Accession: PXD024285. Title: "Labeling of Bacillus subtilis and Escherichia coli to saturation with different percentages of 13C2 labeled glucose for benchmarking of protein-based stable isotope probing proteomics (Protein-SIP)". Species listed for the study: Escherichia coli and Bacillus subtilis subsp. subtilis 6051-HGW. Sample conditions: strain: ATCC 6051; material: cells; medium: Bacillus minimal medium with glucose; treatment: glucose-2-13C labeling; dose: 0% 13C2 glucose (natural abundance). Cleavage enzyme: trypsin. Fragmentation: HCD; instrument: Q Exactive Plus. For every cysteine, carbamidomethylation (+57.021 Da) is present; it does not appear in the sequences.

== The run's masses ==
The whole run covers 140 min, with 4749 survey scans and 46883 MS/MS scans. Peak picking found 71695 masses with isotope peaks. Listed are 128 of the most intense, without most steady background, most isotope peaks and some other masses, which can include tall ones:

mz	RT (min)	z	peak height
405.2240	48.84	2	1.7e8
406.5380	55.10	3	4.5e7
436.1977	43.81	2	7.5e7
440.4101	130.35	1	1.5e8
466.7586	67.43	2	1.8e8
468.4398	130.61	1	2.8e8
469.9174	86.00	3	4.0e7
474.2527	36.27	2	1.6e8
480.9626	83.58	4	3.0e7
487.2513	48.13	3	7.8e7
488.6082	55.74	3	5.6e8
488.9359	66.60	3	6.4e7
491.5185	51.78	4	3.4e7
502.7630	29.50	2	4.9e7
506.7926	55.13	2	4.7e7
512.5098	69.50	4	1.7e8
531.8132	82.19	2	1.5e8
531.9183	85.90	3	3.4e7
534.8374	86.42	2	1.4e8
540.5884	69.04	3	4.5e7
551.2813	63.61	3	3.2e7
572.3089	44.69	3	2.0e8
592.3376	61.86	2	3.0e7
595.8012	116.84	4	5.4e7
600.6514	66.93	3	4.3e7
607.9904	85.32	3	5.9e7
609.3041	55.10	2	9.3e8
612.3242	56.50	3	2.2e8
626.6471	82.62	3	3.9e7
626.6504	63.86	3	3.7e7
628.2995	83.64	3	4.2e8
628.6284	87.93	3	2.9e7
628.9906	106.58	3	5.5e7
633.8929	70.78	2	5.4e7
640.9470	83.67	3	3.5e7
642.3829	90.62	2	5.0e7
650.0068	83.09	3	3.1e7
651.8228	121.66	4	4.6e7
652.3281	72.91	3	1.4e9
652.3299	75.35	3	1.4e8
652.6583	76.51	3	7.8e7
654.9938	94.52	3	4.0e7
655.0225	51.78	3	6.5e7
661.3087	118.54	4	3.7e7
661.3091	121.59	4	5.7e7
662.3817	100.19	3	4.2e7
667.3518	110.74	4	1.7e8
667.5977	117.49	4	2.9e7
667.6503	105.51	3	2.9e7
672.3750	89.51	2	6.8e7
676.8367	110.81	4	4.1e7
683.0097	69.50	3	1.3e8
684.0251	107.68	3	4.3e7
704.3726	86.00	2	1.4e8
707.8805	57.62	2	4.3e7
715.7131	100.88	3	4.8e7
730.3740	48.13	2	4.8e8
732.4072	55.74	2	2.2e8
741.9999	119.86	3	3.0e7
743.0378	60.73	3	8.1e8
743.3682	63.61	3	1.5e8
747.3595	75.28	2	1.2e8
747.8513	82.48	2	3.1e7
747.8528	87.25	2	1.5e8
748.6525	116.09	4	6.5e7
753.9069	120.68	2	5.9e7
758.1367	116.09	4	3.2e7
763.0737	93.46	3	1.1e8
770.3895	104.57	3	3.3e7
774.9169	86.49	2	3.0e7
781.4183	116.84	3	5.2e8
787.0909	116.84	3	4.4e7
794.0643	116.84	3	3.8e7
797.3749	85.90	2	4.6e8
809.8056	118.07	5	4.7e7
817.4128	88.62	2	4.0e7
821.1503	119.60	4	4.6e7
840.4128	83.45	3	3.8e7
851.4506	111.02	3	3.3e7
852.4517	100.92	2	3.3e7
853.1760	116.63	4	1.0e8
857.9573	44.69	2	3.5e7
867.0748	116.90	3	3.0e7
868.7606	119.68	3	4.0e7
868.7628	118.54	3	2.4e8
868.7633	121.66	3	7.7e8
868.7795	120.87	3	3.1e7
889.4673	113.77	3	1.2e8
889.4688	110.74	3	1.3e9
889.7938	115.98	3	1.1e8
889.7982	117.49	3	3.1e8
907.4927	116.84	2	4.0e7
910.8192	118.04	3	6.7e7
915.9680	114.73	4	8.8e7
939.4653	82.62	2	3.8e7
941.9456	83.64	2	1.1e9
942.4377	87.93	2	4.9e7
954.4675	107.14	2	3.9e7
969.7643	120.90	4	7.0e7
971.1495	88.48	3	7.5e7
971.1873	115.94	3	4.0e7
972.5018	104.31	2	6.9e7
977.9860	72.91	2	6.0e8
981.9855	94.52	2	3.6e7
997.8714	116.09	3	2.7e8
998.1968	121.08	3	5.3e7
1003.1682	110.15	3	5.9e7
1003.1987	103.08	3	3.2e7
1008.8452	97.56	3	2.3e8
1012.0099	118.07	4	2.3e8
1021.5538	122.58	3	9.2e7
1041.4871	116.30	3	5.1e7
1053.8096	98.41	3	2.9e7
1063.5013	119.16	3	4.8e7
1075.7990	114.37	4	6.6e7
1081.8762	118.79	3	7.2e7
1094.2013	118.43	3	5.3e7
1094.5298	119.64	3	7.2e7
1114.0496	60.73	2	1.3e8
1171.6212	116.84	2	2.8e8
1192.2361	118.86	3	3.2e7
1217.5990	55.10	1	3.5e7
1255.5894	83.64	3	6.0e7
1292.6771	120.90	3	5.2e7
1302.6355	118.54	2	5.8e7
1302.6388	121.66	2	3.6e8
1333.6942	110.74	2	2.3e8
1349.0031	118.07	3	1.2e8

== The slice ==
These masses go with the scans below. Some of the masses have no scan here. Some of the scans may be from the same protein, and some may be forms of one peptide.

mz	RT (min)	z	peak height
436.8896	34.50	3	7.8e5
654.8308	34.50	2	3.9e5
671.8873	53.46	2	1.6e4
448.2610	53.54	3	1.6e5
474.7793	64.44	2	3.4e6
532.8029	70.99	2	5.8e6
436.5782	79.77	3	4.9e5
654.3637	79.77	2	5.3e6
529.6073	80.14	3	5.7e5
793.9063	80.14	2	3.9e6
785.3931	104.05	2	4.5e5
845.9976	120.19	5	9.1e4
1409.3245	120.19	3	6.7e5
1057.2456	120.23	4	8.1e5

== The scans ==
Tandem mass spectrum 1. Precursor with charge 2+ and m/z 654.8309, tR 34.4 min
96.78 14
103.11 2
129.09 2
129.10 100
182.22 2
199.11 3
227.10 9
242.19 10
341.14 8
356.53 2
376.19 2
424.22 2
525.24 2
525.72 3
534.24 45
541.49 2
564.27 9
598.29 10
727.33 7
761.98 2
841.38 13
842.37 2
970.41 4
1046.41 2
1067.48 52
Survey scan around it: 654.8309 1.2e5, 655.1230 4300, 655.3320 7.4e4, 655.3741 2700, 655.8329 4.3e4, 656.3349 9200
What each peak is: y3 (376.19), y5 (564.27), y6 (727.33), y7 (841.38), y8 (970.41), y9 (1067.48), y9++ (534.24), y10++ (598.29), b2 (242.19), y9-H2O++ (525.24), y9-NH3++ (525.72), internal-PE-CO (199.11), internal-PE (227.10), internal-PEN (341.14)
Best hit: IKPENYSTSNR, very high
From: Amidase enhancer (lytB, Q02113)

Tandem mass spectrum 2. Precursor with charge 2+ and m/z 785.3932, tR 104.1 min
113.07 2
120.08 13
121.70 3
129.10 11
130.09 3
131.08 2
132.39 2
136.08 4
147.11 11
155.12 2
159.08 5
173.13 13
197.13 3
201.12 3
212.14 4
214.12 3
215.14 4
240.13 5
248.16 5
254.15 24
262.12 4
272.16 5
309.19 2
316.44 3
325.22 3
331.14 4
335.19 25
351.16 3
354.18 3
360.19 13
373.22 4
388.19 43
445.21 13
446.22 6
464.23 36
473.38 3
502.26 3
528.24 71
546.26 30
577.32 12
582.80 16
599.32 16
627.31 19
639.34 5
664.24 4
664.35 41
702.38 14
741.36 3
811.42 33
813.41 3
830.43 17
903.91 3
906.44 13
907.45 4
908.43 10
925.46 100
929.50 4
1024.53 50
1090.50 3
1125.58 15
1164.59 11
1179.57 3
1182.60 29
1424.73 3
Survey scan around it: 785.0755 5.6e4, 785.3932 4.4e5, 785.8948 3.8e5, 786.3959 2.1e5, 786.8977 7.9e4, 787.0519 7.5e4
What each peak is: y1 (147.11), y2 (248.16), y3 (335.19), y4 (464.23), y5 (577.32), y6 (664.35), y7 (811.42), y8 (925.46), y9 (1024.53), y10 (1125.58), y11 (1182.60), b3 (388.19), b4 (445.21), b5 (546.26), b8 (906.44), y1-H2O (129.10), y1-NH3 (130.09), y4-H2O (446.22), y8-H2O (907.45), y8-NH3 (908.43), y11-H2O (1164.59), y11-H2O++ (582.80), y12-H2O++ (639.34), b5-H2O (528.24), b6-H2O (627.31), b7-H2O (741.36), a3 (360.19), internal-GT-CO (131.08), internal-GT (159.08), internal-TV-CO (173.13), internal-TV (201.12), internal-VN (214.12), internal-NF (262.12), imm F (120.08), imm Y (136.08)
Best hit: [Gln->pyro-Glu]-QYLGTVNFSIESTK, very high
From: Amidase enhancer (lytB, Q02113)
Probably mixed in: GKNVVGTYSIEEFVQSLETPR (3+), giving y3 (373.22), y4 (502.26), y6 (702.38), y7 (830.43), y8 (929.50)

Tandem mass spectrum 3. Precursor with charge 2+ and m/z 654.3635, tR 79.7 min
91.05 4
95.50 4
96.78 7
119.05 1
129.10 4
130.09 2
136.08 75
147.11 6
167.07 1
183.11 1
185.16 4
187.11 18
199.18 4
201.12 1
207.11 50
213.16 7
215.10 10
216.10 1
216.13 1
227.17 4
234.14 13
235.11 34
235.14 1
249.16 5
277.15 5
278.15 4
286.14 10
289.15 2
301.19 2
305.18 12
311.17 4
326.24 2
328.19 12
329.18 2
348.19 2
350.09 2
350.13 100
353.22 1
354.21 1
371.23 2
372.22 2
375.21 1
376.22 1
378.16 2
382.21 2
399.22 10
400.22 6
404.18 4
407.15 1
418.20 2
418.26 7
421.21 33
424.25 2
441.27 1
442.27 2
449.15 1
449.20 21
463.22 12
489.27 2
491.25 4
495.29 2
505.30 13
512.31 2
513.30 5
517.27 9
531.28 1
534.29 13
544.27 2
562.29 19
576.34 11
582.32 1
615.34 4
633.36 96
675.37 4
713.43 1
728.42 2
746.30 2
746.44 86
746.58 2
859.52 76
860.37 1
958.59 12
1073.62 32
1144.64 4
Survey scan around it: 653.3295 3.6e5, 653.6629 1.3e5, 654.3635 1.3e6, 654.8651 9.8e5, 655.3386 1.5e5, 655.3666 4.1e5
What each peak is: y1 (147.11), y2 (234.14), y3 (305.18), y4 (418.26), y5 (505.30), y6 (576.34), y7 (633.36), y8 (746.44), y9 (859.52), y10 (958.59), y11 (1073.62), b2 (235.11), b3 (350.13), b4 (449.20), b5 (562.29), b6 (675.37), y1-H2O (129.10), y1-NH3 (130.09), y2-H2O (216.13), y7-H2O (615.34), b5-H2O (544.27), a2 (207.11), a4 (421.21), a5 (534.29), internal-SL-H2O (183.11), internal-VL-CO (185.16), internal-DV-CO (187.11), internal-LI-CO (199.18), internal-SL (201.12), internal-VL (213.16), internal-DV (215.10), internal-GAS (216.10), internal-LI (227.17), internal-ADV (286.14), internal-VLI (326.24), internal-DVL (328.19), internal-IGAS (329.18), internal-ADVL (399.22), internal-DVLI (441.27), imm Y (136.08)
Best hit: YADVLIGASLASK, very high
From: Amidase enhancer (lytB, Q02113)

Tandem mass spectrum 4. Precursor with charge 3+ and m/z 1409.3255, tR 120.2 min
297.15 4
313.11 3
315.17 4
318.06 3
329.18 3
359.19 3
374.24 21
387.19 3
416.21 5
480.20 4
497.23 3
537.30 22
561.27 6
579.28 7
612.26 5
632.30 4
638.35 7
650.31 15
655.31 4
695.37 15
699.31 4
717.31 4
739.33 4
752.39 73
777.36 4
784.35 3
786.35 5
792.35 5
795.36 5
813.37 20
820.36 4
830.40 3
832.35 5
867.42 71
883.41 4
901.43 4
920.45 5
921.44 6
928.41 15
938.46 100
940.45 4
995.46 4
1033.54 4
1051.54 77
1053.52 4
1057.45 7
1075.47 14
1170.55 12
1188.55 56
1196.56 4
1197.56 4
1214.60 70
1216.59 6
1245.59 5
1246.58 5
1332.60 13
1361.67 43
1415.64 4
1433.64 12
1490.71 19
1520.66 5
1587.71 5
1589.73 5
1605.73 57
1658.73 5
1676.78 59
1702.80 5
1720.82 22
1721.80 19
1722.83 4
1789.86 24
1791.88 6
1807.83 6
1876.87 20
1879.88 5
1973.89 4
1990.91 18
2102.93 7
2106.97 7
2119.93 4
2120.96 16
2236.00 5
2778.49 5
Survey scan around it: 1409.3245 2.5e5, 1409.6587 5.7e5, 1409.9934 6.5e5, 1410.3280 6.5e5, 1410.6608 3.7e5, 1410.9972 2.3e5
What each peak is: y3 (374.24), y4 (537.30), y5 (638.35), y6 (695.37), y7 (752.39), y8 (867.42), y9 (938.46), y10 (1051.54), y11 (1214.60), y12 (1361.67), y13 (1490.71), y14 (1605.73), y15 (1676.78), y16 (1789.86), y17 (1876.87), y18 (1990.91), b3 (315.17), b4 (416.21), b5 (579.28), b6 (650.31), b7 (813.37), b8 (928.41), b9 (1075.47), b10 (1188.55), b11 (1245.59), b12 (1332.60), b13 (1433.64), b16 (1720.82), b17 (1807.83), b20 (2106.97), b21 (2236.00), y9-H2O (920.45), y9-NH3 (921.44), y10-H2O (1033.54), y11-NH3 (1197.56), y14-H2O (1587.71), y18-NH3 (1973.89), y19-NH3 (2102.93), b3-H2O (297.15), b5-H2O (561.27), b6-H2O (632.30), b7-H2O (795.36), b9-H2O (1057.45), b10-H2O (1170.55), b13-H2O (1415.64), b16-H2O (1702.80), b19-H2O++ (995.46), internal-IGST (359.19), internal-SAEV (387.19)
Best hit: DKATYAYDFIGSTSSISAEVENSLADEFYLADGGTYNLK, very high
From: Amidase enhancer (lytB, Q02113)

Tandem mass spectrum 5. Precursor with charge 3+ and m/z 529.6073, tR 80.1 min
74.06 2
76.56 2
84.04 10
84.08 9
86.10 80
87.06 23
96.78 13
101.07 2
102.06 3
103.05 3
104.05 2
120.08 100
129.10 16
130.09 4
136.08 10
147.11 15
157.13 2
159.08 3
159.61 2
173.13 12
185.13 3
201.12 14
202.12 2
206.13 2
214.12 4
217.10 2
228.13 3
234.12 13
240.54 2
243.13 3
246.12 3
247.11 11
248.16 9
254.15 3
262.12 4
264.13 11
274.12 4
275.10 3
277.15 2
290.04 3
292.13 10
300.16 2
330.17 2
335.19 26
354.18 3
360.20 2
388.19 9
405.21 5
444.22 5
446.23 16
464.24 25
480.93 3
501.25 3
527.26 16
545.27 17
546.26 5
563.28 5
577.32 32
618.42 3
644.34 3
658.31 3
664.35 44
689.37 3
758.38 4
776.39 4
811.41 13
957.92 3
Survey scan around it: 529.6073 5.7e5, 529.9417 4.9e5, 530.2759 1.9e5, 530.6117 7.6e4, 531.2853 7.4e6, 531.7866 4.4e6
Relative to scan 2, this peptide measures about 17.03 Da heavier. Recurring here: that scan's y1, y2, y3, y4, y5, y6 and y7. Moved by the same mass: scan 2's b3 to 405.21, b5 to 563.28.
What each peak is: y1 (147.11), y1++ (74.06), y2 (248.16), y3 (335.19), y4 (464.24), y5 (577.32), y6 (664.35), y7 (811.41), b2 (292.13), b3 (405.21), b5 (563.28), b7 (776.39), y1-H2O (129.10), y1-NH3 (130.09), y4-H2O (446.23), b2-H2O (274.12), b2-NH3 (275.10), b3-NH3 (388.19), b4-H2O (444.22), b5-H2O (545.27), b5-NH3 (546.26), b6-H2O (644.34), b7-H2O (758.38), a1 (101.07), a2 (264.13), internal-GT (159.08), internal-TV-CO (173.13), internal-TV (201.12), internal-VN (214.12), internal-NF-CO (234.12), internal-IE (243.13), internal-NF (262.12), internal-YL (277.15), internal-SIE (330.17), imm E-H2O (84.04), imm K-NH3 (84.08), imm L/I (86.10), imm N (87.06), imm E (102.06), imm F (120.08), imm Y (136.08), internal-TV 13C (202.12)
Best hit: QYLGTVNFSIESTK, very high
From: Amidase enhancer (lytB, Q02113)

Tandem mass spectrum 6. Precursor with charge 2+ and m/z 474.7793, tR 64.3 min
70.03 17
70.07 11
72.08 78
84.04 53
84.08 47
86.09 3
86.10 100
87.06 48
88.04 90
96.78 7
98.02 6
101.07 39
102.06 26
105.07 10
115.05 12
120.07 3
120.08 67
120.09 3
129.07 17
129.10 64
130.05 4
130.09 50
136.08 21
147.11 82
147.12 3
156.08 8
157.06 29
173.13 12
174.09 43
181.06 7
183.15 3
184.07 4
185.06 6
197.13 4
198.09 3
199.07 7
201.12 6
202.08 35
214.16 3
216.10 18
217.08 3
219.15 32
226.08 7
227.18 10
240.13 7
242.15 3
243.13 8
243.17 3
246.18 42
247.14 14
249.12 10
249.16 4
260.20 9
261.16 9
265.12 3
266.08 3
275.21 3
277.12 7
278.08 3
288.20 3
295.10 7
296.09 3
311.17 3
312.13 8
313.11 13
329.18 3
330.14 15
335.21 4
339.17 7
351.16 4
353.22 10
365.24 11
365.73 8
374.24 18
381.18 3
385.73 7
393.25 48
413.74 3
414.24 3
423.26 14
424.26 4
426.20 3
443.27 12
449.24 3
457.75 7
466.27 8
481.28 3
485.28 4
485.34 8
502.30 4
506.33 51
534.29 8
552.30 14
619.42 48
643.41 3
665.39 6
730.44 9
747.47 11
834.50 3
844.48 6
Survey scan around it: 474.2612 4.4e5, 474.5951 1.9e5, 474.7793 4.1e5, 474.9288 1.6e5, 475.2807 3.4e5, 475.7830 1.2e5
What each peak is: y1 (147.11), y2 (246.18), y3 (393.25), y4 (506.33), y5 (619.42), y6 (747.47), y6++ (374.24), y7 (834.50), b2 (202.08), b3 (330.14), y1-H2O (129.10), y1-NH3 (130.09), y6-NH3 (730.44), y6-NH3++ (365.73), b2-H2O (184.07), b2-NH3 (185.06), b3-H2O (312.13), b3-NH3 (313.11), b4-NH3 (426.20), a1 (87.06), a2 (174.09), prec-NH3++ (466.27), internal-SQ-H2O (198.09), internal-QI-CO (214.16), internal-SQ (216.10), internal-FV-CO (219.15), internal-IL (227.18), internal-QI (242.15), internal-FV (247.14), internal-LF (261.16), internal-SQI-H2O (311.17), internal-SQI (329.18), internal-QILF (502.30), imm V (72.08), imm Q-NH3 (84.04), imm K-NH3 (84.08), imm L/I (86.10), imm Q (101.07), imm F (120.08)
Best hit: NSQILFVK, very high
From: Amidase enhancer (lytB, Q02113)

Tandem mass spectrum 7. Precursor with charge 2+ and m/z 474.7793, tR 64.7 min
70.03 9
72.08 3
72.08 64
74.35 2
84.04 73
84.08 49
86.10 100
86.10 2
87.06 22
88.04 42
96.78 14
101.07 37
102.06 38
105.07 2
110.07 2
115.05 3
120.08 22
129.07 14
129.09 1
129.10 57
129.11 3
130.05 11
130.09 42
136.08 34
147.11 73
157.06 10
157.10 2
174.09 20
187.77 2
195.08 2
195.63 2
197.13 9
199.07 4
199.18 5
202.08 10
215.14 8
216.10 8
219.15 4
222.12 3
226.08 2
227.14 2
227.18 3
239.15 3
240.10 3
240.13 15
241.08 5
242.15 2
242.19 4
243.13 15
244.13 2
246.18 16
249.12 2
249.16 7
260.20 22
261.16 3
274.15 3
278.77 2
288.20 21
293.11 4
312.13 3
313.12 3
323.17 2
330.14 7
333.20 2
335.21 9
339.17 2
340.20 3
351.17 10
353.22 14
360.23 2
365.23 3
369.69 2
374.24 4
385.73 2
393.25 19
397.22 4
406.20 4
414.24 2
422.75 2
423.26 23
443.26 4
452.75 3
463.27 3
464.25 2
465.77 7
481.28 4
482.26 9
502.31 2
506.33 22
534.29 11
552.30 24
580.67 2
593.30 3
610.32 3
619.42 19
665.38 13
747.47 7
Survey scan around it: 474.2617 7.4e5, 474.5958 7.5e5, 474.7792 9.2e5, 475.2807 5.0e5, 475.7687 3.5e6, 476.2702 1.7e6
The same precursor as scan 6 and at about the same time. The peaks in common include scan 6's b3, y1, y2, y3, y4, y5, y6 and y6++.
What each peak is: y1 (147.11), y2 (246.18), y3 (393.25), y4 (506.33), y5 (619.42), y6 (747.47), y6++ (374.24), b2 (202.08), b3 (330.14), y1-H2O (129.10), y1-NH3 (130.09), b3-H2O (312.13), b3-NH3 (313.12), a1 (87.06), a2 (174.09), prec-H2O++ (465.77), internal-LFV (360.23), imm V (72.08), imm Q-NH3 (84.04), imm K-NH3 (84.08), imm L/I (86.10), imm Q (101.07), imm F (120.08)
Best hit: NSQILFVK, very high
From: Amidase enhancer (lytB, Q02113)

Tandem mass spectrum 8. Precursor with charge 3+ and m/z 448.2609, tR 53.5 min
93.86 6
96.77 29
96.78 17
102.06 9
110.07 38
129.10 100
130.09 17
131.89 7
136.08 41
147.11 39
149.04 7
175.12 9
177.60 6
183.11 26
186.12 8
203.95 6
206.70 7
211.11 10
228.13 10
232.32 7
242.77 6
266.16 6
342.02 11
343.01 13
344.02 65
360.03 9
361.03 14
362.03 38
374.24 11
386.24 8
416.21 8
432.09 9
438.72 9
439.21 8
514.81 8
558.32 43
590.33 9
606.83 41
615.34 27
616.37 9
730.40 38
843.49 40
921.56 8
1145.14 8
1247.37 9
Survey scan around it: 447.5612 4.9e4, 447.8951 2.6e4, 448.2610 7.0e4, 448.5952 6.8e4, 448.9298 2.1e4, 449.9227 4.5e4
What each peak is: y1 (147.11), y3 (374.24), y5 (616.37), y6 (730.40), y7 (843.49), y9++ (514.81), y10++ (558.32), y11++ (615.34), b2 (228.13), y1-H2O (129.10), y1-NH3 (130.09), y11-NH3++ (606.83), b2-NH3 (211.11), b11-NH3++ (590.33), internal-SGKL (386.24), imm E (102.06)
Best hit: INSGKLNLENIK, very high
From: Amidase enhancer (lytB, Q02113)

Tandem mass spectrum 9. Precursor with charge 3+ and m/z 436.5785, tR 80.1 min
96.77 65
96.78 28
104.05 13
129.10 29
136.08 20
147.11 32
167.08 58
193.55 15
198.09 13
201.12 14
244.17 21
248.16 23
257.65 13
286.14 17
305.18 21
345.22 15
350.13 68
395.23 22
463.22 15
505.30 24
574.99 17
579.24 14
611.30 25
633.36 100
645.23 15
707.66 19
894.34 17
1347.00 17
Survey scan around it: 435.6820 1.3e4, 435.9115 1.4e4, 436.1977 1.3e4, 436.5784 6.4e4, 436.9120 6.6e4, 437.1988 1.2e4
The same neutral mass as scan 3, in a different charge state and at about the same time. Recurring here: scan 3's b3, y1, y3, y5 and y7.
What each peak is: y1 (147.11), y3 (305.18), y5 (505.30), y7 (633.36), b3 (350.13), y1-H2O (129.10), y4-NH3++ (201.12), imm Y (136.08)
Best hit: YADVLIGASLASK, high
From: Amidase enhancer (lytB, Q02113)

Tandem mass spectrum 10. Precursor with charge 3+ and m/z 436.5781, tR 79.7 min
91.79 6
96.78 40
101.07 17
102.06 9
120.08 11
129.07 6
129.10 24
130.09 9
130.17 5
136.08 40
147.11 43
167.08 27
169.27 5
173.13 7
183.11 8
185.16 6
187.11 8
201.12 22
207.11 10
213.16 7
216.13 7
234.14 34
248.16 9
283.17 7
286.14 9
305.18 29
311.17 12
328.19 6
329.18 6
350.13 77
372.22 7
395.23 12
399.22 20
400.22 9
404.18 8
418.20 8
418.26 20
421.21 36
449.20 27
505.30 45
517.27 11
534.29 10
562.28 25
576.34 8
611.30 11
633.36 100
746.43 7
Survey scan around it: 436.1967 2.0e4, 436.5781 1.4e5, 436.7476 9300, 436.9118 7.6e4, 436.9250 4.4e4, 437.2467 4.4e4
The same neutral mass as scan 3, at another charge and at about the same time. The peaks in common include scan 3's y1, y2, y3, y4, y5, y6, y7 and y8.
What each peak is: y1 (147.11), y2 (234.14), y3 (305.18), y4 (418.26), y5 (505.30), y6 (576.34), y7 (633.36), y8 (746.43), b3 (350.13), b4 (449.20), b5 (562.28), y1-H2O (129.10), y1-NH3 (130.09), y2-H2O (216.13), y4-NH3++ (201.12), a2 (207.11), a4 (421.21), a5 (534.29), internal-GA-CO (101.07), internal-GA (129.07), internal-VL-CO (185.16), internal-VL (213.16), internal-ADV (286.14), internal-DVL (328.19), internal-ADVL (399.22), imm Y (136.08)
Best hit: YADVLIGASLASK, very high
From: Amidase enhancer (lytB, Q02113)

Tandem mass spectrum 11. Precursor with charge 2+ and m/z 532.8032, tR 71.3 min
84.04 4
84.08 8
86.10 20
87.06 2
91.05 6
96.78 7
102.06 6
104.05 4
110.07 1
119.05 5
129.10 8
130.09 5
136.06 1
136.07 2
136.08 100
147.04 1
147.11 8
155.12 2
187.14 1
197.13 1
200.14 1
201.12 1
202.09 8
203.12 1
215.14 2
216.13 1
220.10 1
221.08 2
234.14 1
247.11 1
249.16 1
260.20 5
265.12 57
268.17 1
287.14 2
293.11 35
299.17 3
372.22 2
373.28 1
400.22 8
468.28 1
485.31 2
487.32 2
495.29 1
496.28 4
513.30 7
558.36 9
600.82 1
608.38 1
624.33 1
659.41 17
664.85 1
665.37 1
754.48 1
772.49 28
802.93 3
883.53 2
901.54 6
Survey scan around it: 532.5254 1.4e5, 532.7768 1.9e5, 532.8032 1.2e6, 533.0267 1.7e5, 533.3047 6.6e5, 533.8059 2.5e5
What each peak is: y1 (147.11), y2 (260.20), y3 (373.28), y4 (487.32), y5 (558.36), y6 (659.41), y7 (772.49), y8 (901.54), b2 (293.11), y1-H2O (129.10), y1-NH3 (130.09), y7-H2O (754.48), y8-H2O (883.53), a2 (265.12), internal-LT-CO (187.14), internal-LT-H2O (197.13), internal-LT (215.14), internal-TAN (287.14), internal-ANI (299.17), internal-LTAN (400.22), imm E-H2O (84.04), imm K-NH3 (84.08), imm L/I (86.10), imm N (87.06), imm E (102.06), imm Y (136.08)
Best hit: YELTANIIK, very high
From: Amidase enhancer (lytB, Q02113)

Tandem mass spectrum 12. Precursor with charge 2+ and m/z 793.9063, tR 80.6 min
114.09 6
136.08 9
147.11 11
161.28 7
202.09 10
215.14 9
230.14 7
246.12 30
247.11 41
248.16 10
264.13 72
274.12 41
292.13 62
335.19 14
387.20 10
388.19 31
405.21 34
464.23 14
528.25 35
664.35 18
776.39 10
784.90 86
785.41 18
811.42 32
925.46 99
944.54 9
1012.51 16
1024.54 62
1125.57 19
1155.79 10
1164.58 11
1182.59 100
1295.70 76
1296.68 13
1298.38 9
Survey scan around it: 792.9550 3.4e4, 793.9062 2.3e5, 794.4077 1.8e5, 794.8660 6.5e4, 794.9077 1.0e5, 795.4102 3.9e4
The same neutral mass as scan 5, at another charge and at about the same time. Shared peaks include scan 5's b3, b7, y1, y2, y3, y4, y6 and y7.
What each peak is: y1 (147.11), y2 (248.16), y3 (335.19), y4 (464.23), y6 (664.35), y7 (811.42), y8 (925.46), y9 (1024.54), y10 (1125.57), y11 (1182.59), y12 (1295.70), b2 (292.13), b3 (405.21), b7 (776.39), y11-H2O (1164.58), b2-H2O (274.12), b3-H2O (387.20), b3-NH3 (388.19), a2 (264.13), prec-H2O++ (784.90), imm Y (136.08)
Best hit: QYLGTVNFSIESTK, very high
From: Amidase enhancer (lytB, Q02113)

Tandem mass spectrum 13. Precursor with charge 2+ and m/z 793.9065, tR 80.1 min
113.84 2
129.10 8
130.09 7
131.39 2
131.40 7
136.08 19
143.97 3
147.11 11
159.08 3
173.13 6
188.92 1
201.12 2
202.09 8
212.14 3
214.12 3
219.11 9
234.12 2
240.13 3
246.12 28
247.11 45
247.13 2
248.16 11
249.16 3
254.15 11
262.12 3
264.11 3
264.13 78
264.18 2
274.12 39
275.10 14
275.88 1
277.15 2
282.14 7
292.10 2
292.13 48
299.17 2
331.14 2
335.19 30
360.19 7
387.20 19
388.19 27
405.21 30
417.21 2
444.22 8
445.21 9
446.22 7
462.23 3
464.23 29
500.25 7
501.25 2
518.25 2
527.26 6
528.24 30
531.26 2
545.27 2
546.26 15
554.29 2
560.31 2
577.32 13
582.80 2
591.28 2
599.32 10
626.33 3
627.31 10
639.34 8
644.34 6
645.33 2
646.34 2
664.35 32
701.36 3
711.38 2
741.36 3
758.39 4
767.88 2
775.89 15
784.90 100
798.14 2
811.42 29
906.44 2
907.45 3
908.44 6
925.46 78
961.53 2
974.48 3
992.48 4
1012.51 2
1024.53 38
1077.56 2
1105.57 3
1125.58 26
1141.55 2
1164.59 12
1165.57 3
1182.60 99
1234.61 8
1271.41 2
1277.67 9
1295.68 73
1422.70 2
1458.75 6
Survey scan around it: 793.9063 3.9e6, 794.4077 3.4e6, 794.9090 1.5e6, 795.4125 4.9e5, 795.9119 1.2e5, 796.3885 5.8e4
Same precursor as scan 12 and at about the same time. The peaks in common include scan 12's y4, y6, y7, y8, y9, y10, y11 and y12.
What each peak is: y1 (147.11), y2 (248.16), y3 (335.19), y4 (464.23), y5 (577.32), y6 (664.35), y7 (811.42), y8 (925.46), y9 (1024.53), y10 (1125.58), y11 (1182.60), y12 (1295.68), y13 (1458.75), b2 (292.13), b3 (405.21), b4 (462.23), y1-H2O (129.10), y1-NH3 (130.09), y4-H2O (446.22), y6-H2O (646.34), y8-H2O (907.45), y8-NH3 (908.44), y11-H2O (1164.59), y11-NH3 (1165.57), y11-H2O++ (582.80), y12-H2O (1277.67), y12-H2O++ (639.34), b2-H2O (274.12), b2-NH3 (275.10), b3-H2O (387.20), b3-NH3 (388.19), b4-H2O (444.22), b4-NH3 (445.21), b5-H2O (545.27), b5-NH3 (546.26), b6-H2O (644.34), b7-H2O (758.39), b8-NH3 (906.44), b9-H2O (992.48), b10-H2O (1105.57), b11-H2O (1234.61), b13-H2O (1422.70), a2 (264.13), prec-H2O++ (784.90), internal-GT (159.08), internal-TV-CO (173.13), internal-TV (201.12), internal-VN (214.12), internal-NF-CO (234.12), internal-YL-CO (249.16), internal-NF (262.12), internal-YL (277.15), imm Y (136.08)
Best hit: QYLGTVNFSIESTK, very high
From: Amidase enhancer (lytB, Q02113)

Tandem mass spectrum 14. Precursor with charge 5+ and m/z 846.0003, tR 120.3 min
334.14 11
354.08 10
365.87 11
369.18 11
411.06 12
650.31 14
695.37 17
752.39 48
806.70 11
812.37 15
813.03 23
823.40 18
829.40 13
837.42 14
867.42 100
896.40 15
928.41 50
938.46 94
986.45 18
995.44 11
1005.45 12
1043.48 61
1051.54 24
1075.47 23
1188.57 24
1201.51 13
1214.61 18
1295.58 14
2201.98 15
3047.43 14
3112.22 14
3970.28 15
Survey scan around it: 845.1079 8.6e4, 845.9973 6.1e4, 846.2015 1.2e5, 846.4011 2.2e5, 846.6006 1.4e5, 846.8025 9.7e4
The same neutral mass as scan 4, in a different charge state and at about the same time. Shared peaks include scan 4's b9, b10, y6, y7, y8, y9, y10 and y11.
What each peak is: y6 (695.37), y7 (752.39), y8 (867.42), y9 (938.46), y10 (1051.54), y11 (1214.61), b6 (650.31), b8 (928.41), b9 (1075.47), b10 (1188.57), y20-NH3 (2201.98), b19-H2O++ (995.44)
Best hit: DKATYAYDFIGSTSSISAEVENSLADEFYLADGGTYNLK, high
From: Amidase enhancer (lytB, Q02113)

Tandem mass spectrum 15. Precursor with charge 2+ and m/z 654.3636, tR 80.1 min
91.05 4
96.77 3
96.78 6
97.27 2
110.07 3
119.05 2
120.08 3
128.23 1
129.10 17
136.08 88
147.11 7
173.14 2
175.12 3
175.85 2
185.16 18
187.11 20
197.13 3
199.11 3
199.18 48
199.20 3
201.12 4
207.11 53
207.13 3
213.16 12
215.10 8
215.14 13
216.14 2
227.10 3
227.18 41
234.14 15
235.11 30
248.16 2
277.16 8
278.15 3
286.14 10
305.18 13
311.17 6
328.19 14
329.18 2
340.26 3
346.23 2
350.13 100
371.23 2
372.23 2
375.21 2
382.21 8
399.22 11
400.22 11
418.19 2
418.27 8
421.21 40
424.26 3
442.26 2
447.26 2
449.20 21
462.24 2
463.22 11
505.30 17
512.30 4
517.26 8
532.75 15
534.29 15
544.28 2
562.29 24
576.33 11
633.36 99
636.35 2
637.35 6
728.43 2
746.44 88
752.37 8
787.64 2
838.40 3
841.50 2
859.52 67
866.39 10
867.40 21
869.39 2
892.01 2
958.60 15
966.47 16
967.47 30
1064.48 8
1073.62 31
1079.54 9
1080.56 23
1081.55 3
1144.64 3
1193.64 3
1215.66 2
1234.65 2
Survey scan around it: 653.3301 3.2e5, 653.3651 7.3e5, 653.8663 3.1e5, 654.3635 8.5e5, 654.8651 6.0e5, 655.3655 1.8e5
Same neutral mass as scan 10, in a different charge state and at about the same time. The peaks in common include that scan's y1, y2, y3, y4, y5, y6, y7 and y8.
What each peak is: y1 (147.11), y2 (234.14), y3 (305.18), y4 (418.27), y5 (505.30), y6 (576.33), y7 (633.36), y8 (746.44), y9 (859.52), y10 (958.60), y11 (1073.62), b2 (235.11), b3 (350.13), b4 (449.20), b5 (562.29), y1-H2O (129.10), y2-H2O (216.14), y8-H2O (728.43), b5-H2O (544.28), a2 (207.11), a4 (421.21), a5 (534.29), internal-VL-CO (185.16), internal-DV-CO (187.11), internal-LI-CO (199.18), internal-SL (201.12), internal-VL (213.16), internal-DV (215.10), internal-LI (227.18), internal-ADV (286.14), internal-DVL (328.19), internal-IGAS (329.18), internal-ADVL (399.22), imm Y (136.08)
Best hit: YADVLIGASLASK, very high
From: Amidase enhancer (lytB, Q02113)

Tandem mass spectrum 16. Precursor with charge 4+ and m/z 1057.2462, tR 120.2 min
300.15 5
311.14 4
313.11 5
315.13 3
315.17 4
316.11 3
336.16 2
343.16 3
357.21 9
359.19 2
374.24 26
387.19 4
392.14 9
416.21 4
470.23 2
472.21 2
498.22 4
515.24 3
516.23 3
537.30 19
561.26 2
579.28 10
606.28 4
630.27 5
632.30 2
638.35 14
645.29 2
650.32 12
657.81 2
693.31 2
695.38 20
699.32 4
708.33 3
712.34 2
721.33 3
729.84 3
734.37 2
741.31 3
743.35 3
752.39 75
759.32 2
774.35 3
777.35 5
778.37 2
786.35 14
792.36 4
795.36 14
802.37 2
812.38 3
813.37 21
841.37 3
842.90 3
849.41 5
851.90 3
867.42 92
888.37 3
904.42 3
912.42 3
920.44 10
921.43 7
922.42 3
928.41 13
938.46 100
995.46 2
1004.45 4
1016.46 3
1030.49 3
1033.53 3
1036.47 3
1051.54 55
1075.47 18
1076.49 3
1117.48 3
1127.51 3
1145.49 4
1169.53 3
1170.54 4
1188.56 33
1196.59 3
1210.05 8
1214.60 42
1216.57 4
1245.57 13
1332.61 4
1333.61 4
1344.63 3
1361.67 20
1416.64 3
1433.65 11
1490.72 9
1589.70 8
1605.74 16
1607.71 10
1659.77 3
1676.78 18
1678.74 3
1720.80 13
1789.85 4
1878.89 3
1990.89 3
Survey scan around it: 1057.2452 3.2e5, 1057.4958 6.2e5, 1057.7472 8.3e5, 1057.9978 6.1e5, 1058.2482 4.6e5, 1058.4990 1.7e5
The same neutral mass as scan 4, in a different charge state and at about the same time. Recurring here: scan 4's y9, y10, y11, y12, y13, y14, y15 and y16.
What each peak is: y3 (374.24), y4 (537.30), y5 (638.35), y6 (695.38), y7 (752.39), y8 (867.42), y9 (938.46), y10 (1051.54), y11 (1214.60), y12 (1361.67), y13 (1490.72), y14 (1605.74), y15 (1676.78), y16 (1789.85), b3 (315.17), b4 (416.21), b5 (579.28), b6 (650.32), b7 (813.37), b8 (928.41), b9 (1075.47), b10 (1188.56), b11 (1245.57), b12 (1332.61), b13 (1433.65), b15 (1607.71), b16 (1720.80), b17++ (904.42), b18 (1878.89), b19++ (1004.45), y3-NH3 (357.21), y8-H2O (849.41), y9-H2O (920.44), y9-NH3 (921.43), y10-H2O (1033.53), y11-H2O (1196.59), y12-NH3 (1344.63), y15-NH3 (1659.77), b5-H2O (561.26), b6-H2O (632.30), b7-H2O (795.36), b10-H2O (1170.54), b12-H2O++ (657.81), b13-NH3 (1416.64), b13-H2O++ (708.33), b15-H2O (1589.70), b16-H2O++ (851.90), b19-NH3 (1990.89), b19-H2O++ (995.46), internal-AEV (300.15), internal-FY (311.14), internal-ADE (316.11), internal-ATY (336.16), internal-VEN (343.16), internal-IGST (359.19), internal-SAEV (387.19), internal-DEF (392.14), b12 13C (1333.61)
Best hit: DKATYAYDFIGSTSSISAEVENSLADEFYLADGGTYNLK, very high
From: Amidase enhancer (lytB, Q02113)

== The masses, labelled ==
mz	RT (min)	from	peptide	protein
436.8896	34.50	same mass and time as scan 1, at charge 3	IKPENYSTSNR	lytB
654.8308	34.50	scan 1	IKPENYSTSNR	lytB
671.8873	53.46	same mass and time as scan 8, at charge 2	INSGKLNLENIK	lytB
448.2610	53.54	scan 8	INSGKLNLENIK	lytB
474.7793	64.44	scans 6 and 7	NSQILFVK	lytB
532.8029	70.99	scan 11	YELTANIIK	lytB
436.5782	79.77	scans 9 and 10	YADVLIGASLASK	lytB
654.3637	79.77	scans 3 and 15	YADVLIGASLASK	lytB
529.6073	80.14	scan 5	QYLGTVNFSIESTK	lytB
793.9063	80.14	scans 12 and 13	QYLGTVNFSIESTK	lytB
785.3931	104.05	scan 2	[Gln->pyro-Glu]-QYLGTVNFSIESTK	lytB
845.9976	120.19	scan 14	DKATYAYDFIGSTSSISAEVENSLADEFYLADGGTYNLK	lytB
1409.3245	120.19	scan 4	DKATYAYDFIGSTSSISAEVENSLADEFYLADGGTYNLK	lytB
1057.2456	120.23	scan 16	DKATYAYDFIGSTSSISAEVENSLADEFYLADGGTYNLK	lytB

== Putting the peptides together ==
- Scans 1, 2, 3, 4, 5, 6, 7, 8, 9, 10, 11, 12, 13, 14, 15 and 16: 7 peptides of Amidase enhancer (lytB, Q02113). These scans cover residues 259-267, 284-296, 298-305, 319-369, 377-387 and 394-407 of its 705 residues.